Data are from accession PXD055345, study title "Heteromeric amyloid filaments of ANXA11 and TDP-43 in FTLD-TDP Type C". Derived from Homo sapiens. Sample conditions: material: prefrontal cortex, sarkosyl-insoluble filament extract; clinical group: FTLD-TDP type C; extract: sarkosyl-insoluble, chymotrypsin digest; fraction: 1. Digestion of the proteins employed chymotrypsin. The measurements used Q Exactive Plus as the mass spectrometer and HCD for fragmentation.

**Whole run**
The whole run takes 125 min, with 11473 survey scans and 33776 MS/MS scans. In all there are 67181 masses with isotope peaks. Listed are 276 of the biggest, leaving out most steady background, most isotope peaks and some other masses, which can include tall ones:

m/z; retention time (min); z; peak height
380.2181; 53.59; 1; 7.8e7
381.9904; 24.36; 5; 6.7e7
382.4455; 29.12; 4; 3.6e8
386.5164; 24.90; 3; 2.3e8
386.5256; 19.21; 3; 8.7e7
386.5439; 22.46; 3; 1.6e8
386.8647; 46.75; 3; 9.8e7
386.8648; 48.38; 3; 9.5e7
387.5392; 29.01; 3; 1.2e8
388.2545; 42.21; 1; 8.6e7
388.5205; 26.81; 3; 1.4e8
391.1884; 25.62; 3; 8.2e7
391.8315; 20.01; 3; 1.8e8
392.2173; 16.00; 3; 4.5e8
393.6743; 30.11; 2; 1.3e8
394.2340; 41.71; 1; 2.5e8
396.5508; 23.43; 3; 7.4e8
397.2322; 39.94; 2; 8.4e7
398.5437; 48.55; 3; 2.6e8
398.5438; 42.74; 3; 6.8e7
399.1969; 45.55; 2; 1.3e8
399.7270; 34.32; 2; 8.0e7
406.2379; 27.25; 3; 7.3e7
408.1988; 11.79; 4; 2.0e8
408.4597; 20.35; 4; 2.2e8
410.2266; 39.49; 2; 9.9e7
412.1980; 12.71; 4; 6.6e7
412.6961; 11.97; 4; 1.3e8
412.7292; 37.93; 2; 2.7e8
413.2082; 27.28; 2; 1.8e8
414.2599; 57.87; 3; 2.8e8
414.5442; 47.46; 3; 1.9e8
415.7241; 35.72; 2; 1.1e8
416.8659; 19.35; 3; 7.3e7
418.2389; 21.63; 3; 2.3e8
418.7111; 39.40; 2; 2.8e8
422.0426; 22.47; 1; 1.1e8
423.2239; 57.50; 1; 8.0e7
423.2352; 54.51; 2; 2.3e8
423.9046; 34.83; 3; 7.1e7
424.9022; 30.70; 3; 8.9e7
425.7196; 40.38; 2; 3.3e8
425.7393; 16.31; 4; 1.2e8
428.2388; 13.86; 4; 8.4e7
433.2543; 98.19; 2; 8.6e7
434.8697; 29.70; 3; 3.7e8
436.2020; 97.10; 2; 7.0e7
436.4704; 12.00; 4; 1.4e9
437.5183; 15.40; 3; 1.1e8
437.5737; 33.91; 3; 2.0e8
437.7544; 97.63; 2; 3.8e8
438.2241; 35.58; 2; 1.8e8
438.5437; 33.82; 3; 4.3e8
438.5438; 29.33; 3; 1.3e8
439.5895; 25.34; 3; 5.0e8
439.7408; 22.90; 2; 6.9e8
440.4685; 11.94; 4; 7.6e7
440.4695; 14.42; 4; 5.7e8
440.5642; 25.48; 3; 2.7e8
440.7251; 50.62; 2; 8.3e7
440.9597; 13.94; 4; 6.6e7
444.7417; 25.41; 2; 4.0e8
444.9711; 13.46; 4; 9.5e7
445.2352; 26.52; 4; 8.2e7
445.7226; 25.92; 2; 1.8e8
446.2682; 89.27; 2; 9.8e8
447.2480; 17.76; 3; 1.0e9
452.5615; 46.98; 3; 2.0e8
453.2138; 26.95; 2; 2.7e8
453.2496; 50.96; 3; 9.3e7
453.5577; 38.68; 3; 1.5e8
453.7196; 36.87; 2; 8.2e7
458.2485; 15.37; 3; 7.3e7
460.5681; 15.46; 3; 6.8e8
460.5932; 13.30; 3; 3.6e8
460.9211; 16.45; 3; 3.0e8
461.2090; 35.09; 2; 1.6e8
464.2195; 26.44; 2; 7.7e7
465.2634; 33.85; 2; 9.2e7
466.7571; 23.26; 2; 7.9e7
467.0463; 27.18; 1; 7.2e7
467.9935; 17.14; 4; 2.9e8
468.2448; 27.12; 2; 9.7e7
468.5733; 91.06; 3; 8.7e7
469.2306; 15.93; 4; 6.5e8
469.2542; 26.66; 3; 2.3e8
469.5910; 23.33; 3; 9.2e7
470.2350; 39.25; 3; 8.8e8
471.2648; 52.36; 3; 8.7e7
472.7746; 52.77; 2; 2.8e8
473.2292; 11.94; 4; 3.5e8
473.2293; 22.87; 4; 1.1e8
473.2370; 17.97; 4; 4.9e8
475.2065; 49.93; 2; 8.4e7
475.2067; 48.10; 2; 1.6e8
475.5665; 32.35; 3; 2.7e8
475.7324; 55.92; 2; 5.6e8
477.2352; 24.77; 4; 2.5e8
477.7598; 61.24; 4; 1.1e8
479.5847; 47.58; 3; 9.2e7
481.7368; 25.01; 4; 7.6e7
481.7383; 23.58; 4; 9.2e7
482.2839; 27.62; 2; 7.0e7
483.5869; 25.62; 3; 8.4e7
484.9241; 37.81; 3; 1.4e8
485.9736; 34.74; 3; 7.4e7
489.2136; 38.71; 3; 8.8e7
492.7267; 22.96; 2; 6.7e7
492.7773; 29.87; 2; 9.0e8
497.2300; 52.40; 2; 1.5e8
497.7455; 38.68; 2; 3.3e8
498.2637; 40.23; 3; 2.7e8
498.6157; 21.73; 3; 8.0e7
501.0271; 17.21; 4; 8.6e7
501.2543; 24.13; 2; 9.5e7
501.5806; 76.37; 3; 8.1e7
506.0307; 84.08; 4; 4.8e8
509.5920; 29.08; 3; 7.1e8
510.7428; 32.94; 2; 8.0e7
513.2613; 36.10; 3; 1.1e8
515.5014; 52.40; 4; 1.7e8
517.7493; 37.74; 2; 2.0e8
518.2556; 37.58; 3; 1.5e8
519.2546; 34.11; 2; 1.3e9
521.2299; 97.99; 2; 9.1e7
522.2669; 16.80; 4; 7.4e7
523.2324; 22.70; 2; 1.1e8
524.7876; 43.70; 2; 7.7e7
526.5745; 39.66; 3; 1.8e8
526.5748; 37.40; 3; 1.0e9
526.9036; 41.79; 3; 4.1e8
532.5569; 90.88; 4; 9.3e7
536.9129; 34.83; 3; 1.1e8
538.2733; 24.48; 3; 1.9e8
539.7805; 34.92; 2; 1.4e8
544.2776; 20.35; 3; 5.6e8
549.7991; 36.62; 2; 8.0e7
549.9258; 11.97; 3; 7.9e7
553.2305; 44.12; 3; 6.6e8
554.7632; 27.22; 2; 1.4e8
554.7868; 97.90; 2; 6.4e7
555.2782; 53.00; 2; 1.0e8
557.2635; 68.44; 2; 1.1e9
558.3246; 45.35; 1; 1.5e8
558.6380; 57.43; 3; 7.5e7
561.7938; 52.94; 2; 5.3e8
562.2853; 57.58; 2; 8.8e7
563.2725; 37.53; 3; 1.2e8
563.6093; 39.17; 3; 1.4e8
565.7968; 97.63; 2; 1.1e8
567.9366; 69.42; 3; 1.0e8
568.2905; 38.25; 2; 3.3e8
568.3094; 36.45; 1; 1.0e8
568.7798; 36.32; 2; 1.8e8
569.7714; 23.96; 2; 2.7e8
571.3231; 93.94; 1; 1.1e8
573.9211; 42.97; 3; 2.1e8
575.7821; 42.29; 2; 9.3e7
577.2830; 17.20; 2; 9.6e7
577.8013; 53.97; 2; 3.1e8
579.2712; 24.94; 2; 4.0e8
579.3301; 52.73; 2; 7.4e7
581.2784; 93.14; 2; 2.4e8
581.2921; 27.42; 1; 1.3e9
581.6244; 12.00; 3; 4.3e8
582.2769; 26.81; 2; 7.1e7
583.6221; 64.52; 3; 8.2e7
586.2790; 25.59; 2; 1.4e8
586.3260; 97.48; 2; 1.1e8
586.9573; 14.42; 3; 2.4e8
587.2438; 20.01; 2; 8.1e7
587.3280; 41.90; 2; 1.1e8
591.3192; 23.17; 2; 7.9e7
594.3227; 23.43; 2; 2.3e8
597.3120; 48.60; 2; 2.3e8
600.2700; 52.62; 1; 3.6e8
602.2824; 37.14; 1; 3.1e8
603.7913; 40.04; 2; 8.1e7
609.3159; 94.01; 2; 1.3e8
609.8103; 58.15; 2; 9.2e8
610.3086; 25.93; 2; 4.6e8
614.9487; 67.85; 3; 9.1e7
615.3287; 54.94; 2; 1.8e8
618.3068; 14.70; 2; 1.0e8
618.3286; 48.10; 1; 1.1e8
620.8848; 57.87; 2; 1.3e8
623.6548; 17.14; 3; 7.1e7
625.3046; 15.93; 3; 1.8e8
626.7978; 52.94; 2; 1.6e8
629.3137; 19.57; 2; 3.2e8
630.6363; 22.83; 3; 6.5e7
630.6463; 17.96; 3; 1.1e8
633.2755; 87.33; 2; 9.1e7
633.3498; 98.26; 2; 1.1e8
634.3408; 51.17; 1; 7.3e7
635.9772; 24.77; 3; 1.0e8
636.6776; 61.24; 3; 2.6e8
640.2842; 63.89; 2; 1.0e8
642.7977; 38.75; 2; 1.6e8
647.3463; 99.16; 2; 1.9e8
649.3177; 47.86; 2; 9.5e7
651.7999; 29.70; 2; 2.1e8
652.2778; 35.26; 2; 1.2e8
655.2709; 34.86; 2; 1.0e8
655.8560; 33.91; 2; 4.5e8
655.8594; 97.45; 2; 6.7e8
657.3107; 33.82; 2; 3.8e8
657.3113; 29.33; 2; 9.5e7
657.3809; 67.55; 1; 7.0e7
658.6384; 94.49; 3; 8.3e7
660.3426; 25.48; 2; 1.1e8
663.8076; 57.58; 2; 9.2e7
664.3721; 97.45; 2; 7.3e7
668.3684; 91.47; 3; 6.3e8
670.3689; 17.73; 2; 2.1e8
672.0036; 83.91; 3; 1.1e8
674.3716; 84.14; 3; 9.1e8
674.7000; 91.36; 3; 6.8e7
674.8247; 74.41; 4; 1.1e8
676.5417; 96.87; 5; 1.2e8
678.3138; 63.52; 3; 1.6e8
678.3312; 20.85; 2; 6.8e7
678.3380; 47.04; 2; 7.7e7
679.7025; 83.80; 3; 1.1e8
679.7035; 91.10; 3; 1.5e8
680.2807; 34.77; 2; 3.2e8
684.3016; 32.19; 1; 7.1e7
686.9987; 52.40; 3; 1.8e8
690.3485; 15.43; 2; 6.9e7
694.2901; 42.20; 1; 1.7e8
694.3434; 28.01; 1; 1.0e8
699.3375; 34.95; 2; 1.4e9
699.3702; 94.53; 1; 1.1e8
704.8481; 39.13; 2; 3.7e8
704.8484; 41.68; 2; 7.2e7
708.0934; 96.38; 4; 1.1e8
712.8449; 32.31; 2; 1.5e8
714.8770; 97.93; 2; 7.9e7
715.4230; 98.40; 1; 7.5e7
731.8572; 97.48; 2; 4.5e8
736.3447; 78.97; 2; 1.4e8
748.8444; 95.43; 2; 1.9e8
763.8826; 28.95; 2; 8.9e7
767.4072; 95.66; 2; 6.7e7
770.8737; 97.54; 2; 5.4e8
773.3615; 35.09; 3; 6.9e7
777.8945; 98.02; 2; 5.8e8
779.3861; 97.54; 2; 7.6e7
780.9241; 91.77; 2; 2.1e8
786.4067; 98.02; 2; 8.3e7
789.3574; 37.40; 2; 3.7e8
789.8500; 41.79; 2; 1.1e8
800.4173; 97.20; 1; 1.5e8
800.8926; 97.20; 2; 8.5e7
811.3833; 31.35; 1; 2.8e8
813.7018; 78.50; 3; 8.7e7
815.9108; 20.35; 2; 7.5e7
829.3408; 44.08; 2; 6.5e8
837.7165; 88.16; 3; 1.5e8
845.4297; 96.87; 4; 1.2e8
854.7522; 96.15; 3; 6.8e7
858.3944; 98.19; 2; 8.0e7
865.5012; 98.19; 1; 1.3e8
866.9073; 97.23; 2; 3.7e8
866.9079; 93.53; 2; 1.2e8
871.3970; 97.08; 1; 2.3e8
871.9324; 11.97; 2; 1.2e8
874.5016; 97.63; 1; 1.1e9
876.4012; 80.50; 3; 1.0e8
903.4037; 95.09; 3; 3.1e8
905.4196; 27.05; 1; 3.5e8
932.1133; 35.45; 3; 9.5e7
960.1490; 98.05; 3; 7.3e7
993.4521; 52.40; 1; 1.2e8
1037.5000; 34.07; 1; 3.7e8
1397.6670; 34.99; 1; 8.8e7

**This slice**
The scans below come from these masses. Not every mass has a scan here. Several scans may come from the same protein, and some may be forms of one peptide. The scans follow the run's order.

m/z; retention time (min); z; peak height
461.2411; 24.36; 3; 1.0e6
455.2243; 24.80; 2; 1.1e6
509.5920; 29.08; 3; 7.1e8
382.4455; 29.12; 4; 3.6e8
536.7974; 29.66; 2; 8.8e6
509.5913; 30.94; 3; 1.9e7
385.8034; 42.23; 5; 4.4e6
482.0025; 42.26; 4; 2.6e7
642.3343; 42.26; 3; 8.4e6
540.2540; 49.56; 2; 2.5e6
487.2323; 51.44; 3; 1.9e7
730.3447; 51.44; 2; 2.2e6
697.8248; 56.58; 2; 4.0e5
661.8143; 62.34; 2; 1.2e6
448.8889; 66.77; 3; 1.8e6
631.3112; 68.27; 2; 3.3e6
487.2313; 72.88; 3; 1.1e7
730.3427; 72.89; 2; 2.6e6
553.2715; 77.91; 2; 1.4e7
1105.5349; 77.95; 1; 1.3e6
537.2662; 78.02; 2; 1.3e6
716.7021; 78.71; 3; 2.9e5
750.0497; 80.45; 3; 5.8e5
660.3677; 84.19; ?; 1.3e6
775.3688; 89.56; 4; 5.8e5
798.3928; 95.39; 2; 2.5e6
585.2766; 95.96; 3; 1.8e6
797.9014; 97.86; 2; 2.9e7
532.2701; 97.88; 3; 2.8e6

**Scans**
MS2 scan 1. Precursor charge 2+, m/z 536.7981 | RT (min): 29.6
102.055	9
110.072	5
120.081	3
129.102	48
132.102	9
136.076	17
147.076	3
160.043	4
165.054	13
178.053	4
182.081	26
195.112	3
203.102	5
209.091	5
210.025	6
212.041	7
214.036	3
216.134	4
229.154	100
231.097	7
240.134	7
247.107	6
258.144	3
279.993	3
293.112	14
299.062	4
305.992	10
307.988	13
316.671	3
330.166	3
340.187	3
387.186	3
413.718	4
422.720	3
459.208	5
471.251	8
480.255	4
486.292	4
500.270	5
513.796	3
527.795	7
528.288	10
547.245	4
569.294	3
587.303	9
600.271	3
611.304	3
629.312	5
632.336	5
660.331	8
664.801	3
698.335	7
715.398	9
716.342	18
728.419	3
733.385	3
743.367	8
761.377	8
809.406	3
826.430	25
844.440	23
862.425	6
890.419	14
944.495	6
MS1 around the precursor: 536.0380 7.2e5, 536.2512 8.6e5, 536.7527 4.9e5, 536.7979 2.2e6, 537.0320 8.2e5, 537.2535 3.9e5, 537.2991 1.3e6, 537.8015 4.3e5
Ion assignments: 229.154 [y2], 826.430 [b7-H2O], 844.440 [b7], 528.288 [precursor-NH3 2+], 715.398 [b6], 587.303 [b5], 102.055 [Imm-E], 132.102 [y1], 471.251 [b8 2+], 527.795 [precursor-H2O 2+], 944.495 [y8], 500.270 [int(ELEK)], 459.208 [int(SELE)], 216.134 [b2], 486.292 [y4], 413.718 [b7-H2O 2+], 569.294 [b5-H2O], 330.166 [int(SEL)], 422.720 [b7 2+], 387.186 [int(EKE)], 728.419 [y6], 340.187 [y3-H2O]
First choice: KSELEKEPL, 99%
From: Pleckstrin homology domain-containing family A member 1 (PLEKHA1, Q9HB21)
Another precursor seems to contribute: SSDRTITEY/2 at m/z 536.25, with 182.081 [y1], 547.245 [b5], 660.331 [b6], 761.377 [b7], 890.419 [b8]

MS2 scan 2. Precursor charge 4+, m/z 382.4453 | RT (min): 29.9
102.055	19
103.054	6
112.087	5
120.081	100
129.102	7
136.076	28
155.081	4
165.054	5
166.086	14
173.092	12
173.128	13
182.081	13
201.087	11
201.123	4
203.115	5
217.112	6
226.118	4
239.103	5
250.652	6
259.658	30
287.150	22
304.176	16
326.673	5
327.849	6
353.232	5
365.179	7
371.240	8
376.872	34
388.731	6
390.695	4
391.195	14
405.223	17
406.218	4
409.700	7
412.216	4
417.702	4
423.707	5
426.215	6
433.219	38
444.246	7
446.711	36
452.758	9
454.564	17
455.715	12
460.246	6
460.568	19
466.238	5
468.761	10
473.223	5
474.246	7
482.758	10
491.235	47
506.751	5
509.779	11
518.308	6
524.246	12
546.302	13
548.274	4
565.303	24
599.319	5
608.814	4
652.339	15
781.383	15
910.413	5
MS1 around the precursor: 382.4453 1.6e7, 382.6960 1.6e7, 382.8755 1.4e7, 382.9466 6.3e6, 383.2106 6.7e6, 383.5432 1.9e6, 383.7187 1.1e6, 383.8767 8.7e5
Ion assignments: 120.081 [Imm-F], 491.235 [y8 2+], 433.219 [b3], 446.711 [y7-H2O 2+], 136.076 [Imm-Y], 287.150 [b2-NH3], 460.568 [y11 3+], 102.055 [Imm-E], 405.223 [a3], 304.176 [b2], 781.383 [y6], 652.339 [y5], 391.195 [y6 2+], 546.302 [b4], 182.081 [y1], 173.092 [int(AE-CO)], 455.715 [y7 2+], 524.246 [y4], 201.087 [int(AE)], 365.179 [b6-NH3 2+], 217.112 [b3 2+], 518.308 [a4], 239.103 [y2], 112.087 [Imm-R-NH3], 326.673 [y5 2+]
First choice: FRELAEEKREGY, 99%
From: Ferritin light chain (FTL, P02792)

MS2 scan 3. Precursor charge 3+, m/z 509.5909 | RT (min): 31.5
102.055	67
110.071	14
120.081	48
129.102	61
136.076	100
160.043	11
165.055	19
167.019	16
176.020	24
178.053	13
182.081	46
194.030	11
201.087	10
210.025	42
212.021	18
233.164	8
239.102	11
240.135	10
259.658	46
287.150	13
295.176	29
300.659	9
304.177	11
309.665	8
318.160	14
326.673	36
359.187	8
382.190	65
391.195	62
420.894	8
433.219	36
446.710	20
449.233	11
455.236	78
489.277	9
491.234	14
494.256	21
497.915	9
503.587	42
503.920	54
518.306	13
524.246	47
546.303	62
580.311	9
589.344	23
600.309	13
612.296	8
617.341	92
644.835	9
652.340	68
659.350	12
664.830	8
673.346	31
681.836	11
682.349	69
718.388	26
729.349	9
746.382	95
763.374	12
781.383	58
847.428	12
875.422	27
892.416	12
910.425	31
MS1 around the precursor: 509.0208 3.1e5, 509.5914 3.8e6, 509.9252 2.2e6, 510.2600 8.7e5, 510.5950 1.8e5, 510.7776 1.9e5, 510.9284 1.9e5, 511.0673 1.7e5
Same neutral mass as scan 2, at another charge, but 2 min later. Recurring here: scan 2's y1, y2, y4, y5, y5 2+, y6, y6 2+ and y8 2+.
Ion assignments: 136.076 [Imm-Y], 746.382 [b6], 617.341 [b5], 652.340 [y5], 102.055 [Imm-E], 382.190 [y6-H2O 2+], 546.303 [b4], 391.195 [y6 2+], 781.383 [y6], 503.920 [precursor-NH3 3+], 120.081 [Imm-F], 524.246 [y4], 182.081 [y1], 503.587 [precursor-H2O 3+], 326.673 [y5 2+], 433.219 [b3], 910.425 [y7], 673.346 [b11 2+], 875.422 [b7], 718.388 [a6], 589.344 [a5], 446.710 [y7-H2O 2+], 318.160 [y5-NH3 2+], 491.234 [y8 2+], 287.150 [b2-NH3], 518.306 [a4], 600.309 [b5-NH3], 847.428 [a7], 763.374 [y6-H2O], 892.416 [y7-H2O], 239.102 [y2], 681.836 [y11-NH3 2+], 304.177 [b2], 201.087 [int(AE)], 644.835 [b10 2+], 729.349 [b6-NH3], 300.659 [b5-NH3 2+], 580.311 [b9 2+], 612.296 [y10 2+], 664.830 [b11-NH3 2+]
First choice: FRELAEEKREGY, 99%
From: Ferritin light chain (FTL, P02792)

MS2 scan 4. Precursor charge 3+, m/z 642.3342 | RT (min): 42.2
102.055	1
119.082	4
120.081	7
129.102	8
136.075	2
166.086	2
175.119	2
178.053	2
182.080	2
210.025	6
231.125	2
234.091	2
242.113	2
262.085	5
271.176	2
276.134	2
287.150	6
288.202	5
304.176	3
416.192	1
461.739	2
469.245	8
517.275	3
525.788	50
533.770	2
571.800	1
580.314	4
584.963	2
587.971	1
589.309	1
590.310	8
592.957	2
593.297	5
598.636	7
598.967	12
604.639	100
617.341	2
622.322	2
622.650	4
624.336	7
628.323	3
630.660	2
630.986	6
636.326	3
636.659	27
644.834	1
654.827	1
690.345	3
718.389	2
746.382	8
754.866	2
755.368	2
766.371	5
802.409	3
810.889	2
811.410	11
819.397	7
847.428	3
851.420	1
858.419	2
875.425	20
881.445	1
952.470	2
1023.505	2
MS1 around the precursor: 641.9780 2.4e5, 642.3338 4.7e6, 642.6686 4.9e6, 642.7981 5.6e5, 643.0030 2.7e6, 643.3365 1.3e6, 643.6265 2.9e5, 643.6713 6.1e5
Against scan 2, this peptide measures about 398.23 Da heavier. Shared peaks include scan 2's b2. Moved by the same mass, divided by the ion's charge: that scan's y5 2+ to 525.788 (y8 2+ here), y6 2+ to 590.310 (y9 2+ here), y7 2+ to 654.827 (y10 2+ here), y8 2+ to 690.345 (y11 2+ here).
Ion assignments: 525.788 [y8 2+], 636.659 [precursor-NH3 3+], 875.425 [b7], 811.410 [y13 2+], 590.310 [y9 2+], 746.382 [b6], 120.081 [Imm-F], 819.397 [b13 2+], 287.150 [b2-NH3], 288.202 [y2], 766.371 [y6], 636.326 [precursor-H2O 3+], 690.345 [y11 2+], 847.428 [a7], 802.409 [y13-H2O 2+], 517.275 [y8-NH3 2+], 304.176 [b2], 617.341 [b5], 271.176 [y2-NH3], 718.389 [a6], 461.739 [y7 2+], 810.889 [b13-NH3 2+], 136.075 [Imm-Y], 416.192 [b3-NH3], 644.834 [b10 2+], 102.055 [Imm-E], 571.800 [b9-NH3 2+], 654.827 [y10 2+]
First choice: FRELAEEKREGYERL, 99%
From: Ferritin light chain (FTL, P02792)

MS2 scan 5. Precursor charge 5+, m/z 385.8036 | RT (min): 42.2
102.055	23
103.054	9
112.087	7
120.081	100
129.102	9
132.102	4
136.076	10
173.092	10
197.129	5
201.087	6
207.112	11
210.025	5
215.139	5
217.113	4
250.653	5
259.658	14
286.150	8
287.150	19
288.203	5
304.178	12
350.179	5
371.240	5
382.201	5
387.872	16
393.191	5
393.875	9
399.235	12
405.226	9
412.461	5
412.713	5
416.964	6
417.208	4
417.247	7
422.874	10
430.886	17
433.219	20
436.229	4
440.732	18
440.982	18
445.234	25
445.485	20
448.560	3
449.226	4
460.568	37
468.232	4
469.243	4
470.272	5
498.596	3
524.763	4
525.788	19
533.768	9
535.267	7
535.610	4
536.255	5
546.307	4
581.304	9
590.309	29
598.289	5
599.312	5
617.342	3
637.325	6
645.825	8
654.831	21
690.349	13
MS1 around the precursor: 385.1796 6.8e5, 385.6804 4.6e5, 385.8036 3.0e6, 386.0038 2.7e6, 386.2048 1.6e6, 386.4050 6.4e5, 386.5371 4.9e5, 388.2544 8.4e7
The same neutral mass as scan 4, at another charge and at about the same time. The peaks in common include scan 4's b2, b5, y2, y8 2+, y9 2+, y10 2+ and y11 2+.
Ion assignments: 120.081 [Imm-F], 460.568 [y11 3+], 590.309 [y9 2+], 102.055 [Imm-E], 654.831 [y10 2+], 433.219 [b3], 525.788 [y8 2+], 287.150 [b2-NH3], 690.349 [y11 2+], 399.235 [y3-H2O], 304.178 [b2], 173.092 [int(AE-CO)], 136.076 [Imm-Y], 393.875 [y9 3+], 581.304 [y9-H2O 2+], 405.226 [a3], 286.150 [int(RE)], 645.825 [y10-H2O 2+], 417.247 [y3], 112.087 [Imm-R-NH3], 201.087 [int(AE)], 637.325 [y5], 470.272 [int(RELA)], 288.203 [y2], 382.201 [precursor-H2O 5+], 546.307 [b4], 217.113 [b3 2+], 132.102 [y1], 617.342 [b5]
First choice: FRELAEEKREGYERL, 99%
From: Ferritin light chain (FTL, P02792)

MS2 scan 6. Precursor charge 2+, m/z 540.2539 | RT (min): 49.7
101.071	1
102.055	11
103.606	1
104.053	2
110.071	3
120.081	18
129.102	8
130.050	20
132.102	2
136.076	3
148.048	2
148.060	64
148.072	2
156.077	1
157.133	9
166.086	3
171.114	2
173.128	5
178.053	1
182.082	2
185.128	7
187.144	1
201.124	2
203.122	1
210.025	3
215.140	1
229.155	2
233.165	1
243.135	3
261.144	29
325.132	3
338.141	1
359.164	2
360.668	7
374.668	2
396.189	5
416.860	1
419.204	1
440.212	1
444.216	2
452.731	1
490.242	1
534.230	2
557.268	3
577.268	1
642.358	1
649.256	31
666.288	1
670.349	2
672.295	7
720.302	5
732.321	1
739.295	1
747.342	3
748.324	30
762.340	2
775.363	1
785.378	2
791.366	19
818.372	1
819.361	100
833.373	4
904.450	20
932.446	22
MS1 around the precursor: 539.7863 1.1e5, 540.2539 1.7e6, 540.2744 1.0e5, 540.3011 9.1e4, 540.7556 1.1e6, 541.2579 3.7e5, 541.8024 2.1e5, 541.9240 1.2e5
Ion assignments: 819.361 [b7], 148.060 [y1], 649.256 [b5], 748.324 [b6], 261.144 [y2], 932.446 [b8], 130.050 [y1-H2O], 904.450 [a8], 791.366 [a7], 120.081 [Imm-F], 102.055 [Imm-E], 157.133 [int(AL-CO)], 185.128 [int(AL)], 243.135 [y2-H2O], 325.132 [b5 2+], 534.230 [b4], 374.668 [b6 2+], 171.114 [int(VA)], 419.204 [b3]
First choice: FDRDDVALE, 99%
From: Ferritin light chain (FTL, P02792)

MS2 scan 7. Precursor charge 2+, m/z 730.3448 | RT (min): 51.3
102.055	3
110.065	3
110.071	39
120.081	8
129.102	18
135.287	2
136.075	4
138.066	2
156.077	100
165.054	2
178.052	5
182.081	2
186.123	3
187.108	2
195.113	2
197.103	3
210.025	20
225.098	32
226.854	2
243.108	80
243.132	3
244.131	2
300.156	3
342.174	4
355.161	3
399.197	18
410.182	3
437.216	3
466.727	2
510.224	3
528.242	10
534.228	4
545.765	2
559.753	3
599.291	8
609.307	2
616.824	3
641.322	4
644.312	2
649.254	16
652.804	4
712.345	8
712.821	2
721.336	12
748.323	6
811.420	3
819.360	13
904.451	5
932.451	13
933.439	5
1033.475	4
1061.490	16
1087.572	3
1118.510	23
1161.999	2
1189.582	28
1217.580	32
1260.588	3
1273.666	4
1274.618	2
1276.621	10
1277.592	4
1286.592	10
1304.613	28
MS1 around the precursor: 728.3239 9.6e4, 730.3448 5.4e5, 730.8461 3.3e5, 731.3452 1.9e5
Relative to scan 6, this peptide measures about 380.18 Da heavier. Shared peaks include scan 6's b4, b5, b6, b7 and b8. Moved by the same mass: that scan's y1 to 528.242 (y5 here), y2 to 641.322 (y6 here).
Ion assignments: 156.077 [y1], 243.108 [y2], 110.071 [Imm-H], 225.098 [y2-H2O], 1217.580 [b11], 1189.582 [a11], 1304.613 [b12], 1118.510 [b10], 399.197 [y4], 1061.490 [b9], 649.254 [b5], 932.451 [b8], 819.360 [b7], 721.336 [precursor-H2O 2+], 528.242 [y5], 1286.592 [b12-H2O], 120.081 [Imm-F], 599.291 [y11 2+], 748.323 [b6], 904.451 [a8], 534.228 [b4], 342.174 [y3], 641.322 [y6], 652.804 [b12 2+], 102.055 [Imm-E], 811.420 [y8], 300.156 [int(LEG)], 243.132 [int(LE)], 559.753 [b10 2+], 410.182 [b7 2+], 510.224 [y5-H2O], 187.108 [int(VS)], 138.066 [y1-H2O], 466.727 [b8 2+]
First choice: FDRDDVALEGVSH, 99%
From: Ferritin light chain (FTL, P02792)

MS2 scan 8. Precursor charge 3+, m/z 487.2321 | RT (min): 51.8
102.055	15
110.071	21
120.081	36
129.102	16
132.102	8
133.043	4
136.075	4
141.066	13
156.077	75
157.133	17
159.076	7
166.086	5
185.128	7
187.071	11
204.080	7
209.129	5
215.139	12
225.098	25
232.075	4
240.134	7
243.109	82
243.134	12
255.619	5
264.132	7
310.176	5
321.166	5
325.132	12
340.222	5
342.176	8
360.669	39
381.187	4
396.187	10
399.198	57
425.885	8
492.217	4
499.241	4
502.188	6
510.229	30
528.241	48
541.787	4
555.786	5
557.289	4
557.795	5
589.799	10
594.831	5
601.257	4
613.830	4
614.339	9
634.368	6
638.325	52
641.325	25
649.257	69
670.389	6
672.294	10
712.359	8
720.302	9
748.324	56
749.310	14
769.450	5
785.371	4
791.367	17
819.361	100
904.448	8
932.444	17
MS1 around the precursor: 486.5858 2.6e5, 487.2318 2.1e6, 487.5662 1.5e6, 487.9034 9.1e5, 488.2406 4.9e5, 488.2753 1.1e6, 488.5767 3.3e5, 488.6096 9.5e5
Same neutral mass as scan 7, at another charge and at about the same time. Recurring here: that scan's b7, b8, y1, y2, y3, y4, y5 and y6.
Ion assignments: 819.361 [b7], 243.109 [y2], 156.077 [y1], 649.257 [b5], 399.198 [y4], 748.324 [b6], 528.241 [y5], 120.081 [Imm-F], 510.229 [y5-H2O], 641.325 [y6], 225.098 [y2-H2O], 110.071 [Imm-H], 932.444 [b8], 157.133 [int(AL-CO)], 791.367 [a7], 102.055 [Imm-E], 243.134 [int(LE)], 215.139 [int(LE-CO)], 325.132 [b5 2+], 187.071 [int(EG)], 904.448 [a8], 712.359 [y7], 342.176 [y3], 159.076 [int(EG-CO)], 185.128 [int(AL)], 502.188 [int(DRDD)], 255.619 [y5-H2O 2+], 321.166 [y6 2+], 381.187 [y4-H2O]
First choice: FDRDDVALEGVSH, 99%
From: Ferritin light chain (FTL, P02792)

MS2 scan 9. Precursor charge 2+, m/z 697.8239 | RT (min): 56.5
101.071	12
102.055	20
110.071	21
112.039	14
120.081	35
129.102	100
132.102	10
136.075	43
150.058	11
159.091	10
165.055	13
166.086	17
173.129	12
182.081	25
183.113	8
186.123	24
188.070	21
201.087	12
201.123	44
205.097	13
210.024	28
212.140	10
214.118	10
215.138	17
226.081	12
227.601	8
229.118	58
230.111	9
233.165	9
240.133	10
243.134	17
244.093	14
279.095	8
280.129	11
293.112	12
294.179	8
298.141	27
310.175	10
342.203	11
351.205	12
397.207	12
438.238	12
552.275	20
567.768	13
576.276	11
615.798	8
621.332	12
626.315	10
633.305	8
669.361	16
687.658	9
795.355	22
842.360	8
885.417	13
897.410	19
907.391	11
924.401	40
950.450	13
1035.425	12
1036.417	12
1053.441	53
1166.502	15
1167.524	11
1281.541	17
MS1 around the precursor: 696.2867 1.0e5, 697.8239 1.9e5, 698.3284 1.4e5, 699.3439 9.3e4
Ion assignments: 229.118 [b2], 1053.441 [y9], 201.123 [a2], 924.401 [y8], 120.081 [Imm-F], 795.355 [y7], 552.275 [y5], 102.055 [Imm-E], 1281.541 [y11], 166.086 [y1], 351.205 [y3], 438.238 [y4], 1036.417 [y9-NH3], 1035.425 [y9-H2O], 907.391 [y8-NH3], 342.203 [b3], 294.179 [y2]
First choice: LDIEENENSGKF, 99%
From: Pleckstrin homology domain-containing family A member 1 (PLEKHA1, Q9HB21)

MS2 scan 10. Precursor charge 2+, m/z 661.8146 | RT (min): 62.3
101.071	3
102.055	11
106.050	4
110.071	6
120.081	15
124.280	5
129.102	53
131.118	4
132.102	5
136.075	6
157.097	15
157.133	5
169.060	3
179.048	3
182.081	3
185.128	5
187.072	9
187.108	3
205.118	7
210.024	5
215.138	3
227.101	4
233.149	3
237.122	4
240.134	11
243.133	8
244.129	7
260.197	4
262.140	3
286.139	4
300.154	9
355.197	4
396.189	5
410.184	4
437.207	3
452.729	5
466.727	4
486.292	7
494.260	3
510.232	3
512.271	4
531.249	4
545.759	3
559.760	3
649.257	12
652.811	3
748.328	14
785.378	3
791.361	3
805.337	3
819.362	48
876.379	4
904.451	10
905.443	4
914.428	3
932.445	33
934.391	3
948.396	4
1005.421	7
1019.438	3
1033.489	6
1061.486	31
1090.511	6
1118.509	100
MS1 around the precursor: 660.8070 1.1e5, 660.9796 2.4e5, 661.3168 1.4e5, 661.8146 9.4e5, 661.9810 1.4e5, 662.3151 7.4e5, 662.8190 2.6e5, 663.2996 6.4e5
Relative to scan 8, the neutral mass is about 137.06 Da lighter. Recurring here: that scan's b5, b6, b7 and b8. Shifted by that mass: scan 8's y2 to 106.050 (y1 here), y3 to 205.118 (y2 here), y4 to 262.140 (y3 here).
Ion assignments: 1118.509 [b10], 129.102 [int(GV-CO)], 819.362 [b7], 932.445 [b8], 1061.486 [b9], 157.097 [int(GV)], 120.081 [Imm-F], 748.328 [b6], 649.257 [b5], 102.055 [Imm-E], 904.451 [a8], 187.072 [int(EG)], 300.154 [int(LEG)], 243.133 [int(LE)], 205.118 [y2], 244.129 [y3-H2O], 1090.511 [a10], 1033.489 [a9], 157.133 [int(AL-CO)], 185.128 [int(AL)], 466.727 [b8 2+], 410.184 [b7 2+], 531.249 [b9 2+], 286.139 [int(DVA)], 106.050 [y1], 914.428 [b8-H2O], 169.060 [int(EG-H2O)], 559.760 [b10 2+], 215.138 [int(LE-CO)], 187.108 [y2-H2O], 262.140 [y3], 652.811 [precursor-H2O 2+]
First choice: FDRDDVALEGVS, 99%
From: Ferritin light chain (FTL, P02792)

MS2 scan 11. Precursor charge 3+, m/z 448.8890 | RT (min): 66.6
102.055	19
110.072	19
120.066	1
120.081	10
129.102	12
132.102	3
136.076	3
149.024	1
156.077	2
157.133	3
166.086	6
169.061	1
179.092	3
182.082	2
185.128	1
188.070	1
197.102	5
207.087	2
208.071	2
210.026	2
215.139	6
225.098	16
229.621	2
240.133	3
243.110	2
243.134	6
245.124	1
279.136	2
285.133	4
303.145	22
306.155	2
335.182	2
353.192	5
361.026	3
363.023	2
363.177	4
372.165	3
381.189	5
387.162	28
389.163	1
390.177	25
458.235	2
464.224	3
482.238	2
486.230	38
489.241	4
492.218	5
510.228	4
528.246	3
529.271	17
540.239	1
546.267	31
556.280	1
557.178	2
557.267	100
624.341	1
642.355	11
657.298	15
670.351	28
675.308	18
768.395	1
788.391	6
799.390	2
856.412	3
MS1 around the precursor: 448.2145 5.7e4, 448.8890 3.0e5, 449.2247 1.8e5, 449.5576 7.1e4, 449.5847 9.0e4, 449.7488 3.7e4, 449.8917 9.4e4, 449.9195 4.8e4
Ion assignments: 557.267 [b5], 486.230 [b4], 546.267 [y5], 670.351 [b6], 387.162 [b3], 390.177 [y3], 303.145 [y2], 102.055 [Imm-E], 110.072 [Imm-H], 675.308 [y6], 529.271 [a5], 225.098 [int(SH)], 657.298 [y6-H2O], 642.355 [a6], 120.081 [Imm-F], 166.086 [y1], 215.139 [int(LE-CO)], 788.391 [y7], 243.134 [int(LE)], 381.189 [int(GVSH)], 197.102 [int(SH-CO)], 489.241 [y4], 285.133 [y2-H2O], 372.165 [y3-H2O], 157.133 [int(AL-CO)], 856.412 [b8], 458.235 [a4], 207.087 [int(SH-H2O)], 279.136 [b5 2+], 799.390 [b7], 185.128 [int(AL)], 540.239 [b5-NH3], 245.124 [y4 2+]
First choice: RDDVALEGVSHF, 99%
From: Ferritin light chain (FTL, P02792)

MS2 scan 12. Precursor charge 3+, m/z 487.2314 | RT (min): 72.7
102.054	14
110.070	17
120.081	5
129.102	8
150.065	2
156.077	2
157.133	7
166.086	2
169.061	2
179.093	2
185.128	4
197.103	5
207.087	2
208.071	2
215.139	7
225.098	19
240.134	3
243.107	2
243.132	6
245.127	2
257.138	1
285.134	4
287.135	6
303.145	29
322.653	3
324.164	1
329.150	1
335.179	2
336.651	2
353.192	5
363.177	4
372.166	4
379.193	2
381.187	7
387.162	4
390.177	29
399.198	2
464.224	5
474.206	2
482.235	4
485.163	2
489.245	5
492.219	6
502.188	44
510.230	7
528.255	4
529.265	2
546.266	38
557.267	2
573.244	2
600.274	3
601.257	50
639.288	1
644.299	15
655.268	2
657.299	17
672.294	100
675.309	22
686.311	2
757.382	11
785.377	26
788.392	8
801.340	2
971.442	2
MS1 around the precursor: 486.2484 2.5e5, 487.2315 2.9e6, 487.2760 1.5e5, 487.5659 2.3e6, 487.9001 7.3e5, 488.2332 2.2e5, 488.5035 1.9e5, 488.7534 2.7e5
Relative to scan 11, this peptide measures about 115.03 Da heavier. Shared peaks include that scan's y1, y2, y3, y4, y4 2+, y5, y6 and y7. Shifted by that mass, divided by the ion's charge: scan 11's b3 to 502.188 (b4 here), b4 to 601.257 (b5 here), b5 to 672.294 (b6 here), b5 2+ to 336.651 (b6 2+ here), b6 to 785.377 (b7 here).
Ion assignments: 672.294 [b6], 601.257 [b5], 502.188 [b4], 546.266 [y5], 390.177 [y3], 303.145 [y2], 785.377 [b7], 675.309 [y6], 225.098 [int(SH)], 657.299 [y6-H2O], 110.070 [Imm-H], 644.299 [a6], 102.054 [Imm-E], 757.382 [a7], 788.392 [y7], 381.187 [int(GVSH)], 157.133 [int(AL-CO)], 215.139 [int(LE-CO)], 243.132 [int(LE)], 120.081 [Imm-F], 489.245 [y4], 197.103 [int(SH-CO)], 528.255 [y5-H2O], 285.134 [y2-H2O], 185.128 [int(AL)], 372.166 [y3-H2O], 387.162 [b3], 166.086 [y1], 971.442 [b9], 245.127 [y4 2+], 485.163 [b4-NH3], 207.087 [int(SH-H2O)], 336.651 [b6 2+], 655.268 [b6-NH3], 639.288 [b12-NH3 2+], 329.150 [y6-H2O 2+], 324.164 [int(VSH)]
First choice: DRDDVALEGVSHF, 99%
From: Ferritin light chain (FTL, P02792)

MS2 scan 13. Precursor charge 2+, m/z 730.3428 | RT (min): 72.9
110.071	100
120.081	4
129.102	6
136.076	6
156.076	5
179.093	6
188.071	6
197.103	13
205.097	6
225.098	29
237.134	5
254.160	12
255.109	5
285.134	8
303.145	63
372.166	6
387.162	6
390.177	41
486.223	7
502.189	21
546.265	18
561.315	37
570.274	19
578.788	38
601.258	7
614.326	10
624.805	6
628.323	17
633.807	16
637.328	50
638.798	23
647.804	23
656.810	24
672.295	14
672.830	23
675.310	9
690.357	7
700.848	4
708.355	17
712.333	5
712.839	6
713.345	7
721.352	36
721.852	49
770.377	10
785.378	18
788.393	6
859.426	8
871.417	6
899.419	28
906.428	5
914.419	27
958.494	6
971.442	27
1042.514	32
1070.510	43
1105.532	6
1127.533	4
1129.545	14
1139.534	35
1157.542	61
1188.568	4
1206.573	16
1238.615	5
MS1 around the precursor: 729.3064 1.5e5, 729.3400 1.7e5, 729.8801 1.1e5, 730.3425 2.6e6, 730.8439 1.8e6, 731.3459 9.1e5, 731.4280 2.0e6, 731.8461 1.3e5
Same neutral mass as scan 12, at another charge and at about the same time. The peaks in common include that scan's b6, b7, b9, y2, y3, y5, y6 and y7.
Ion assignments: 110.071 [Imm-H], 303.145 [y2], 1157.542 [b11], 1070.510 [b10], 390.177 [y3], 1139.534 [b11-H2O], 1042.514 [a10], 225.098 [int(SH)], 971.442 [b9], 914.419 [b8], 672.830 [y12 2+], 638.798 [b12-H2O 2+], 647.804 [b12 2+], 502.189 [b4], 570.274 [b11-H2O 2+], 785.378 [b7], 546.265 [y5], 672.295 [b6], 1129.545 [a11], 197.103 [int(SH-CO)], 770.377 [y7-H2O], 675.310 [y6], 285.134 [y2-H2O], 859.426 [y8], 601.258 [b5], 486.223 [b9 2+], 958.494 [y9], 788.393 [y7], 387.162 [b3], 372.166 [y3-H2O], 255.109 [b2-NH3], 120.081 [Imm-F]
First choice: DRDDVALEGVSHF, 99%
From: Ferritin light chain (FTL, P02792)

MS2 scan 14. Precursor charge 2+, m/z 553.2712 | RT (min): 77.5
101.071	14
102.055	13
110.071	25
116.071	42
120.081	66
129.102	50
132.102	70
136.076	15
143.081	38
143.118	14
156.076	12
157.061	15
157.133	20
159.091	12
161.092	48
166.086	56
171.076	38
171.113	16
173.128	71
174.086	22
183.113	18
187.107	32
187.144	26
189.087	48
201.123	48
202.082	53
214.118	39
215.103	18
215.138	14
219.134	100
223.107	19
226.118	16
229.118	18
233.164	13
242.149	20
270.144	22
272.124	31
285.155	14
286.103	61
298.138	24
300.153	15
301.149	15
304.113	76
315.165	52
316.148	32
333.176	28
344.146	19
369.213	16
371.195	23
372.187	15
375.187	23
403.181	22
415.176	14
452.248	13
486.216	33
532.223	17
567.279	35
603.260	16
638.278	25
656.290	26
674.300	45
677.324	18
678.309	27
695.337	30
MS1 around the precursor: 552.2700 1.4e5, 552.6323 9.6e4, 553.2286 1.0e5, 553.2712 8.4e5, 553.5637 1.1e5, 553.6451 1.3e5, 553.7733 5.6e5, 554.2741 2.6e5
Ion assignments: 219.134 [y2], 304.113 [b3], 132.102 [y1], 286.103 [b3-H2O], 315.165 [y3-H2O], 201.123 [y2-H2O], 161.092 [a2], 189.087 [b2], 674.300 [b7], 171.076 [b2-H2O], 316.148 [y3-NH3], 272.124 [int(EAA)], 333.176 [y3], 656.290 [b7-H2O], 371.195 [int(VEAA)], 375.187 [a4], 403.181 [b4], 242.149 [int(AAV)], 344.146 [int(DVE)], 532.223 [b5], 603.260 [b6], 372.187 [int(AVNS)], 301.149 [int(VNS)], 300.153 [int(VEA)], 285.155 [int(AVN)], 102.055 [Imm-E]
First choice: STDVEAAVNSL, 99%
From: Ferritin light chain (FTL, P02792)

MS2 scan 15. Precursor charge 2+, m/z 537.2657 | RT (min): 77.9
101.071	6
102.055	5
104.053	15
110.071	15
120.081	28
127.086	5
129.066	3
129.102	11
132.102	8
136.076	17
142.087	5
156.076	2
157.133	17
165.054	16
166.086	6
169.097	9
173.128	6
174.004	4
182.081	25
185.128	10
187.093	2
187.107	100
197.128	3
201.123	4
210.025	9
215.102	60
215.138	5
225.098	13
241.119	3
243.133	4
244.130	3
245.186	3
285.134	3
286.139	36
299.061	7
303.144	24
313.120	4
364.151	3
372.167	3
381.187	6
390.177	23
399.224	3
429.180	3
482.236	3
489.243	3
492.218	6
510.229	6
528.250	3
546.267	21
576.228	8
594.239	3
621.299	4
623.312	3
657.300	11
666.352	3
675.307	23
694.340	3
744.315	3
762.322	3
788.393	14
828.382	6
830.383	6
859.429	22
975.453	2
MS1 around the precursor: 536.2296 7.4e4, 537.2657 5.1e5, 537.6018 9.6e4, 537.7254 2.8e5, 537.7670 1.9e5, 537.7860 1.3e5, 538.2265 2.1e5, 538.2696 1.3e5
Against scan 11, this peptide measures about 271.13 Da lighter. Shared peaks include that scan's y1, y2, y3, y4, y5, y6 and y7. Shifted by that mass: scan 11's b4 to 215.102 (b2 here), b5 to 286.139 (b3 here), b6 to 399.224 (b4 here).
Ion assignments: 187.107 [a2], 215.102 [b2], 286.139 [b3], 120.081 [Imm-F], 303.144 [y2], 390.177 [y3], 675.307 [y6], 859.429 [y8], 546.267 [y5], 157.133 [int(AL-CO)], 110.071 [Imm-H], 788.393 [y7], 225.098 [int(SH)], 657.300 [y6-H2O], 185.128 [int(AL)], 166.086 [y1], 381.187 [int(GVSH)], 215.138 [int(LE-CO)], 102.055 [Imm-E], 243.133 [int(LE)], 528.250 [y5-H2O], 489.243 [y4], 372.167 [y3-H2O], 399.224 [b4], 244.130 [int(GVS)], 285.134 [y2-H2O]
First choice: DVALEGVSHF, 99%
From: Ferritin light chain (FTL, P02792)

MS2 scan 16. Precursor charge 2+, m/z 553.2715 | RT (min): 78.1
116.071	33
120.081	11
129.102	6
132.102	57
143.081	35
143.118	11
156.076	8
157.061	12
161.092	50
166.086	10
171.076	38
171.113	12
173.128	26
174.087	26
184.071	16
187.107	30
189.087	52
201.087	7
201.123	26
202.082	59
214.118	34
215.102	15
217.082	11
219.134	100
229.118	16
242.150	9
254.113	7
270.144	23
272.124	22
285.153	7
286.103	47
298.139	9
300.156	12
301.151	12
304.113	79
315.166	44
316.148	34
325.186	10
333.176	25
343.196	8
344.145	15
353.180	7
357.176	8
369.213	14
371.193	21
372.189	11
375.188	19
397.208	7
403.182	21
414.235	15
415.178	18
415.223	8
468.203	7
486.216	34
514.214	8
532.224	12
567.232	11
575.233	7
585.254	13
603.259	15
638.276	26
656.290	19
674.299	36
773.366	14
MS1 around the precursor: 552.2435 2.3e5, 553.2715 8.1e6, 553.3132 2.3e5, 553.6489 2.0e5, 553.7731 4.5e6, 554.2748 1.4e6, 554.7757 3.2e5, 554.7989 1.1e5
Same precursor as scan 14. Recurring here: scan 14's b3, b4, b5, b6, b7, y1, y2 and y3.
Ion assignments: 219.134 [y2], 304.113 [b3], 202.082 [int(NS)], 132.102 [y1], 189.087 [b2], 161.092 [a2], 286.103 [b3-H2O], 315.166 [y3-H2O], 171.076 [b2-H2O], 674.299 [b7], 143.081 [int(AA)], 316.148 [y3-NH3], 214.118 [int(VN)], 187.107 [int(DV-CO)], 174.087 [int(NS-CO)], 201.123 [y2-H2O], 333.176 [y3], 272.124 [int(EAA)], 371.193 [int(VEAA)], 403.182 [b4], 375.188 [a4], 656.290 [b7-H2O], 184.071 [int(NS-H2O)], 229.118 [int(VE)], 414.235 [y4-H2O], 215.102 [int(DV)], 603.259 [b6], 344.145 [int(DVE)], 773.366 [b8], 585.254 [b6-H2O], 532.224 [b5], 171.113 [int(AV)], 300.156 [int(VEA)], 301.151 [int(VNS)], 143.118 [int(AV-CO)], 217.082 [int(TD)], 372.189 [int(AVNS)], 242.150 [int(AAV)], 514.214 [b5-H2O], 201.087 [int(EA)], 254.113 [int(EAA-H2O)], 285.153 [int(AVN)]
First choice: STDVEAAVNSL, 99%
From: Ferritin light chain (FTL, P02792)

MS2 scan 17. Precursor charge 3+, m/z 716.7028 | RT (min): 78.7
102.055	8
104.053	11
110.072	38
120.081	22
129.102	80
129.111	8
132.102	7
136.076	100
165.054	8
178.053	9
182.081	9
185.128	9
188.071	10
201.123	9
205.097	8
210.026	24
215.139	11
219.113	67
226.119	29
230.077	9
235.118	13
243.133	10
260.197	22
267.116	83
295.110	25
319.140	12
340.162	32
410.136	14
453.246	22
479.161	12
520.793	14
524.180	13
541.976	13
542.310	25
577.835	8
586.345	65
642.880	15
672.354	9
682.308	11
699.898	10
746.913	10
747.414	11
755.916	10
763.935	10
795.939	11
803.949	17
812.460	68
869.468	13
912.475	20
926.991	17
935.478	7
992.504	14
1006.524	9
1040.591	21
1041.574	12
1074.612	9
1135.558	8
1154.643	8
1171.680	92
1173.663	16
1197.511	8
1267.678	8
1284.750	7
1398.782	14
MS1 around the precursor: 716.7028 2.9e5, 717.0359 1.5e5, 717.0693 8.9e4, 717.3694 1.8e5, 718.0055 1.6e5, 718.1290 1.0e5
Ion assignments: 136.076 [Imm-Y], 1171.680 [y12], 267.116 [a2], 812.460 [y16 2+], 586.345 [y12 2+], 340.162 [int(NPQ)], 226.119 [int(PQ)], 295.110 [b2], 260.197 [y2], 453.246 [int(PQNL)], 926.991 [y18 2+], 803.949 [y16-NH3 2+], 642.880 [y13 2+], 992.504 [y19 2+], 1398.782 [y14], 410.136 [b3], 869.468 [y17 2+], 524.180 [b4], 104.053 [Imm-M], 699.898 [y14 2+], 763.935 [y15 2+], 230.077 [int(DN)], 185.128 [int(AI)], 1074.612 [y11], 577.835 [y12-NH3 2+], 129.111 [Imm-R], 1154.643 [y12-NH3], 1284.750 [y13], 132.102 [y1]
First choice: YMDNPQNLPSGSSRVGAIKL via the M+1 peak, 99%
From: Pleckstrin homology domain-containing family A member 1 (PLEKHA1, Q9HB21)

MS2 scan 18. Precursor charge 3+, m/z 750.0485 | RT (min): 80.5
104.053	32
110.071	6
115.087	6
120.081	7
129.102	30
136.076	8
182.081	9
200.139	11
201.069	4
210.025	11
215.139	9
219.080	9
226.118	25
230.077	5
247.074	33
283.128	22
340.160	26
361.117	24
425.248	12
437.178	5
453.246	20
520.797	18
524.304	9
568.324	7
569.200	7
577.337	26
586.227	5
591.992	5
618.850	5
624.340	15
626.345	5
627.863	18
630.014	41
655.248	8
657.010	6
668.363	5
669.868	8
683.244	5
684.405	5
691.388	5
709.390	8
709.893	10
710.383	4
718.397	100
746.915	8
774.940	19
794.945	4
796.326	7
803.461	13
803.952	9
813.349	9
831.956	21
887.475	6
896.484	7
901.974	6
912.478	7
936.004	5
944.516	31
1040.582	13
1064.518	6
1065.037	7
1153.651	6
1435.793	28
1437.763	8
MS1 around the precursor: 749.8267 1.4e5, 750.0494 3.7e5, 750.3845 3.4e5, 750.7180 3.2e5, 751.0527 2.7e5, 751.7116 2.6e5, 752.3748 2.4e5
Ion assignments: 718.397 [y14 2+], 630.014 [y18 3+], 247.074 [b2], 104.053 [Imm-M], 944.516 [y18 2+], 1435.793 [y14], 340.160 [int(NPQ)], 226.118 [int(PQ)], 361.117 [b3], 283.128 [y2], 831.956 [y16 2+], 453.246 [int(PQNL)], 774.940 [y15 2+], 709.893 [y14-NH3 2+], 215.139 [int(LT)], 813.349 [b7], 182.081 [y1], 219.080 [a2], 524.304 [y4], 709.390 [y14-H2O 2+], 136.076 [Imm-Y], 669.868 [y13 2+], 569.200 [b5-NH3], 796.326 [b7-NH3], 887.475 [y17-NH3 2+], 586.227 [b5], 683.244 [b6-NH3], 230.077 [int(DN)], 936.004 [y18-NH3 2+], 626.345 [y12 2+]
First choice: MDNPQNLPSGSSRVGAIKLTY, 99%
From: Pleckstrin homology domain-containing family A member 1 (PLEKHA1, Q9HB21)

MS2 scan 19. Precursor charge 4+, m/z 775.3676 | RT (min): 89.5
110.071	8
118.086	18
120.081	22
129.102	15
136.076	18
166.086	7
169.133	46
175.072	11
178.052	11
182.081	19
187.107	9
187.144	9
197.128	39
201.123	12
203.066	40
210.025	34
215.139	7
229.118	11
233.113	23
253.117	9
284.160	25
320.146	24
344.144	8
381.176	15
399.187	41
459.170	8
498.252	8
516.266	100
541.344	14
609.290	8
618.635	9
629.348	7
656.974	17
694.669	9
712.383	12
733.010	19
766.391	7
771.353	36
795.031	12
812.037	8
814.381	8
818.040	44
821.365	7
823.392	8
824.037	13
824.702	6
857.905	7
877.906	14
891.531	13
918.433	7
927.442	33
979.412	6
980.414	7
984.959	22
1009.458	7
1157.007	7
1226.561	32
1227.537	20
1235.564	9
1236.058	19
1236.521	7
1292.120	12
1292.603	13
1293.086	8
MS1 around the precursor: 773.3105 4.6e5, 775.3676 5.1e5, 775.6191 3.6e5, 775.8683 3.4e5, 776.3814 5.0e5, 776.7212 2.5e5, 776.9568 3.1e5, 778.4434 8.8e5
Ion assignments: 516.266 [y5], 169.133 [int(PV-CO)], 399.187 [int(PVSD)], 203.066 [int(SD)], 197.128 [int(PV)], 771.353 [b20 3+], 927.442 [b16 2+], 1226.561 [b22-H2O 2+], 284.160 [int(PVS)], 320.146 [y3], 233.113 [y2], 984.959 [b17 2+], 1236.058 [b22 2+ M+1], 733.010 [b19 3+], 118.086 [y1], 656.974 [b17 3+], 877.906 [b15 2+], 824.037 [b22 3+], 712.383 [b6], 795.031 [b21 3+], 201.123 [int(SL)], 229.118 [int(DL)], 175.072 [int(SD-CO)], 1235.564 [b22 2+], 694.669 [b18 3+], 618.635 [b16 3+], 187.107 [int(VS)], 459.170 [int(DLDD)], 498.252 [y5-H2O], 344.144 [int(DLD)], 821.365 [b14 2+], 629.348 [y6], 918.433 [b16-H2O 2+]
First choice: RPQSKN[Deamidated]GPQEKDC[Carbamidomethyl]DLVDLDDASLPVSDV, 80%
From: Pleckstrin homology domain-containing family A member 1 (PLEKHA1, Q9HB21), if the peptide is right

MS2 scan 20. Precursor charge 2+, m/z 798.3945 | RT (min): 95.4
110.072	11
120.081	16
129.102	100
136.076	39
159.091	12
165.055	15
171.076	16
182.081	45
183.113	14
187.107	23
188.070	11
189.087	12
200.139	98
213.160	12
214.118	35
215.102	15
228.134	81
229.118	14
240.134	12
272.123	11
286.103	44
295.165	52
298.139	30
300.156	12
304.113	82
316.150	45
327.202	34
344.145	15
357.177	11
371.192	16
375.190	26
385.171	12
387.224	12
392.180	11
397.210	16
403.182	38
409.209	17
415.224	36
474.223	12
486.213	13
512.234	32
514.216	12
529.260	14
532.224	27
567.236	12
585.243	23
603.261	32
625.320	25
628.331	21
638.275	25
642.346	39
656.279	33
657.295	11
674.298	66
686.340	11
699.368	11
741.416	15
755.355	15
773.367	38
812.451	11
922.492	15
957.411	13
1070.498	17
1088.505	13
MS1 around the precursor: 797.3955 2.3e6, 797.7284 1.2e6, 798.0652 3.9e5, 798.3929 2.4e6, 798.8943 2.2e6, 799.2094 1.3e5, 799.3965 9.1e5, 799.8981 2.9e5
Compared with scan 16, this peptide measures about 490.25 Da heavier. Recurring here: scan 16's b2, b3, b4, b5, b6, b7 and b8.
Ion assignments: 200.139 [int(NL-CO)], 304.113 [b3], 228.134 [int(NL)], 674.298 [b7], 295.165 [y2], 316.150 [int(TDV)], 182.081 [y1], 286.103 [b3-H2O], 136.076 [Imm-Y], 773.367 [b8], 403.182 [b4], 214.118 [int(VN)], 327.202 [int(LVN)], 603.261 [b6], 298.139 [int(TDV-H2O)], 532.224 [b5], 375.190 [a4], 187.107 [int(DV-CO)], 409.209 [y3], 1070.498 [b11-H2O], 171.076 [b2-H2O], 371.192 [int(VEAA)], 922.492 [y8], 344.145 [int(DVE)], 755.355 [b8-H2O], 215.102 [int(DV)], 229.118 [int(VE)], 957.411 [b10-H2O], 1088.505 [b11], 189.087 [b2], 514.216 [b5-H2O], 385.171 [b4-H2O], 213.160 [int(LV)], 300.156 [int(VEA)], 392.180 [y3-NH3], 272.123 [int(EAA)], 357.177 [int(AAVN[Deamidated])]
First choice: STDVEAAVN[Deamidated]SLVNLY, 95%
From: Ferritin light chain (FTL, P02792)

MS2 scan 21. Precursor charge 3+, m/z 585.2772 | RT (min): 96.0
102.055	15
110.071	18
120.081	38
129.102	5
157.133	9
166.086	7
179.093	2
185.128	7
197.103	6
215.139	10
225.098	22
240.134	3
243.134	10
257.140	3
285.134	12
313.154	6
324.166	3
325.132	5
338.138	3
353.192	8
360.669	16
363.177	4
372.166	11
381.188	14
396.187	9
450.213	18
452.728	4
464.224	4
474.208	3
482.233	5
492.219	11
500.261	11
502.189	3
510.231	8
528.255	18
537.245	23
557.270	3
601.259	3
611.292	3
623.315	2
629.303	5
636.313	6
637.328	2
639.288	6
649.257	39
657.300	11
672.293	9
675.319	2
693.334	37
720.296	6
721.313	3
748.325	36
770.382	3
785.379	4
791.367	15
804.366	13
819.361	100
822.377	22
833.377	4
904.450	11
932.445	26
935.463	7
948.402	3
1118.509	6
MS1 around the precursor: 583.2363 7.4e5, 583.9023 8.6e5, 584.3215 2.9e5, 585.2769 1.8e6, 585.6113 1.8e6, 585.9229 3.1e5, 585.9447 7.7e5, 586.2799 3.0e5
Compared with scan 7, this peptide measures about 294.13 Da heavier. Shared peaks include scan 7's b5, b6, b7, b8 and b10. Moved by the same mass: scan 7's y1 to 450.213 (y3 here), y2 to 537.245 (y4 here), y3 to 636.313 (y5 here), y4 to 693.334 (y6 here), y5 to 822.377 (y7 here).
Ion assignments: 819.361 [b7], 649.257 [b5], 120.081 [Imm-F], 693.334 [y6], 748.325 [b6], 932.445 [b8], 537.245 [y4], 225.098 [int(SH)], 822.377 [y7], 450.213 [y3], 110.071 [Imm-H], 102.055 [Imm-E], 791.367 [a7], 381.188 [int(GVSH)], 804.366 [y7-H2O], 285.134 [int(HF)], 372.166 [int(SHF)], 904.450 [a8], 215.139 [int(LE-CO)], 243.134 [int(LE)], 157.133 [int(AL-CO)], 185.128 [int(AL)], 935.463 [y8], 166.086 [y1], 313.154 [y2], 636.313 [y5], 197.103 [int(SH-CO)], 1118.509 [b10], 325.132 [b5 2+], 502.189 [int(DRDD)], 324.166 [int(VSH)], 257.140 [int(HF-CO)], 675.319 [y6-H2O]
First choice: FDRDDVALEGVSHFF, 99%
From: Ferritin light chain (FTL, P02792)

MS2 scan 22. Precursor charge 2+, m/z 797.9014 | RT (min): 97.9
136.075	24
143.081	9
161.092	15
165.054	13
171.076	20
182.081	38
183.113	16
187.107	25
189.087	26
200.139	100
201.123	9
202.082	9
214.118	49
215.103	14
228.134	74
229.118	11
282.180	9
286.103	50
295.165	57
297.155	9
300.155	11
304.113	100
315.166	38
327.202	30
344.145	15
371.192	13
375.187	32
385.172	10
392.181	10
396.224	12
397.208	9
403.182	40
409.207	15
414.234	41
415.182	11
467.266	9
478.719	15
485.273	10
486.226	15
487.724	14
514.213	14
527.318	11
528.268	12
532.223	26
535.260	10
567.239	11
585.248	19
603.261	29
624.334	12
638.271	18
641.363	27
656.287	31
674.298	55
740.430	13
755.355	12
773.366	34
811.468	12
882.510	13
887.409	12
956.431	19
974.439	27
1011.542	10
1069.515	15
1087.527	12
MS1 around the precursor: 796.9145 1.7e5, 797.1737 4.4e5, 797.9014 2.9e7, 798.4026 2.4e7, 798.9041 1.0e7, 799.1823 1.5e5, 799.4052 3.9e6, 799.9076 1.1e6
Relative to scan 20, this peptide measures about 0.99 Da lighter. Recurring here: scan 20's b4, b5, b6, b7, b8, y1, y2 and y3. Shifted by that mass: scan 20's b11 to 1087.527.
Ion assignments: 200.139 [int(NL-CO)], 304.113 [b3], 228.134 [int(NL)], 295.165 [y2], 674.298 [b7], 286.103 [b3-H2O], 214.118 [int(VN)], 414.234 [int(VNSL)], 403.182 [b4], 182.081 [y1], 315.166 [int(NSL)], 773.366 [b8], 375.187 [a4], 656.287 [b7-H2O], 327.202 [int(LVN)], 603.261 [b6], 974.439 [b10], 532.223 [b5], 189.087 [b2], 187.107 [int(DV-CO)], 136.075 [Imm-Y], 171.076 [b2-H2O], 585.248 [b6-H2O], 956.431 [b10-H2O], 183.113 [int(SL-H2O)], 1069.515 [b11-H2O], 161.092 [a2], 344.145 [int(DVE)], 409.207 [y3], 215.103 [int(DV)], 514.213 [b5-H2O], 371.192 [int(VEAA)], 755.355 [b8-H2O], 1087.527 [b11], 887.409 [b9], 229.118 [int(VE)], 415.182 [int(DVEA)], 300.155 [int(VEA)], 385.172 [b4-H2O], 392.181 [y3-NH3], 297.155 [int(NSL-H2O)], 201.123 [int(SL)], 143.081 [int(AA)], 202.082 [int(NS)]
First choice: STDVEAAVNSLVNLY, 99%
From: Ferritin light chain (FTL, P02792)

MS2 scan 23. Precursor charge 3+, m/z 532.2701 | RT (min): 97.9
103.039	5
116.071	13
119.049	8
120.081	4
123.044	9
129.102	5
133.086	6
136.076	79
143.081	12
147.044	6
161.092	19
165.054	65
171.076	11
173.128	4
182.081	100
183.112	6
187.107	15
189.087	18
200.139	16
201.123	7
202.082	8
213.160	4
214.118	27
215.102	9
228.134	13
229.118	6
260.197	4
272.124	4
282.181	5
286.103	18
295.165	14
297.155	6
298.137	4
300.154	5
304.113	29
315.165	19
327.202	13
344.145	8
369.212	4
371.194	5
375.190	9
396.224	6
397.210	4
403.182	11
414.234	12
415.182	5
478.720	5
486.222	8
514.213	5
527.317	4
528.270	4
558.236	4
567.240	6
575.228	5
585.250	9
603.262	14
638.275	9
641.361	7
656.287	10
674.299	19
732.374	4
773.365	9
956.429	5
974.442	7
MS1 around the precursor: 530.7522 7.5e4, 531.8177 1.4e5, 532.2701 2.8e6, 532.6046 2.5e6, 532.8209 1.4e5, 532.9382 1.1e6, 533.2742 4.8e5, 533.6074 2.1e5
The same neutral mass as scan 22, at another charge and at about the same time. Shared peaks include that scan's b3, b4, b6, b7, b8, b10, y1 and y2.
Ion assignments: 182.081 [y1], 136.076 [Imm-Y], 304.113 [b3], 214.118 [int(VN)], 161.092 [a2], 315.165 [int(NSL)], 674.299 [b7], 286.103 [b3-H2O], 189.087 [b2], 200.139 [int(NL-CO)], 187.107 [int(DV-CO)], 295.165 [y2], 603.262 [b6], 327.202 [int(LVN)], 228.134 [int(NL)], 143.081 [int(AA)], 414.234 [int(VNSL)], 403.182 [b4], 171.076 [b2-H2O], 656.287 [b7-H2O], 215.102 [int(DV)], 375.190 [a4], 773.365 [b8], 585.250 [b6-H2O], 202.082 [int(NS)], 344.145 [int(DVE)], 974.442 [b10], 201.123 [int(SL)], 229.118 [int(VE)], 297.155 [int(NSL-H2O)], 183.112 [int(SL-H2O)], 514.213 [b5-H2O], 956.429 [b10-H2O], 371.194 [int(VEAA)], 415.182 [int(DVEA)], 300.154 [int(VEA)], 173.128 [int(SL-CO)], 272.124 [int(EAA)], 213.160 [int(LV)]
First choice: STDVEAAVNSLVNLY, 99%
From: Ferritin light chain (FTL, P02792)

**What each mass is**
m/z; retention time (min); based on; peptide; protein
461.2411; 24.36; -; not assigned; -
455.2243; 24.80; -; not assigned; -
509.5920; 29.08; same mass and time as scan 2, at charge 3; FRELAEEKREGY; FTL
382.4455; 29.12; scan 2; FRELAEEKREGY; FTL
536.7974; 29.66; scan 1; KSELEKEPL; PLEKHA1
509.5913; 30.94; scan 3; FRELAEEKREGY; FTL
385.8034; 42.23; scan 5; FRELAEEKREGYERL; FTL
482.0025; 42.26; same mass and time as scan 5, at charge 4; FRELAEEKREGYERL; FTL
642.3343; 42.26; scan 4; FRELAEEKREGYERL; FTL
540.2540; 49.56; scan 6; FDRDDVALE; FTL
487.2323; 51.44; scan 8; FDRDDVALEGVSH; FTL
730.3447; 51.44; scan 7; FDRDDVALEGVSH; FTL
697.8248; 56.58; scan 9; LDIEENENSGKF; PLEKHA1
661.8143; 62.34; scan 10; FDRDDVALEGVS; FTL
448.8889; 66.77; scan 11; RDDVALEGVSHF; FTL
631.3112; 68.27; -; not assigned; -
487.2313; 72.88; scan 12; DRDDVALEGVSHF; FTL
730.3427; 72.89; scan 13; DRDDVALEGVSHF; FTL
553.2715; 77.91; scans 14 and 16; STDVEAAVNSL; FTL
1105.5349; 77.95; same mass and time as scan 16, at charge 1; STDVEAAVNSL; FTL
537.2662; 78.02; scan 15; DVALEGVSHF; FTL
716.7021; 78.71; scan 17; YMDNPQNLPSGSSRVGAIKL via the M+1 peak; PLEKHA1
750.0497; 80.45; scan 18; MDNPQNLPSGSSRVGAIKLTY; PLEKHA1
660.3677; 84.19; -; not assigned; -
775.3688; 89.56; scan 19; RPQSKN[Deamidated]GPQEKDC[Carbamidomethyl]DLVDLDDASLPVSDV (uncertain); PLEKHA1, if the peptide is right
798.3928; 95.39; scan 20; STDVEAAVN[Deamidated]SLVNLY; FTL
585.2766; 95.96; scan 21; FDRDDVALEGVSHFF; FTL
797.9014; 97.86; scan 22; STDVEAAVNSLVNLY; FTL
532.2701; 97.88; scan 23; STDVEAAVNSLVNLY; FTL

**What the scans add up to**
- Scans 1, 9, 17 and 18: 4 peptides of Pleckstrin homology domain-containing family A member 1 (PLEKHA1, Q9HB21). These scans cover residues 14-25, 42-63 and 224-232 of its 404 residues. Scan 19 may belong here too.
- Scans 2, 3, 4, 5, 6, 7, 8, 10, 11, 12, 13, 14, 15, 16, 20, 21, 22 and 23: 11 peptides of Ferritin light chain (FTL, P02792). These scans cover residues 10-24 and 38-66 of its 175 residues.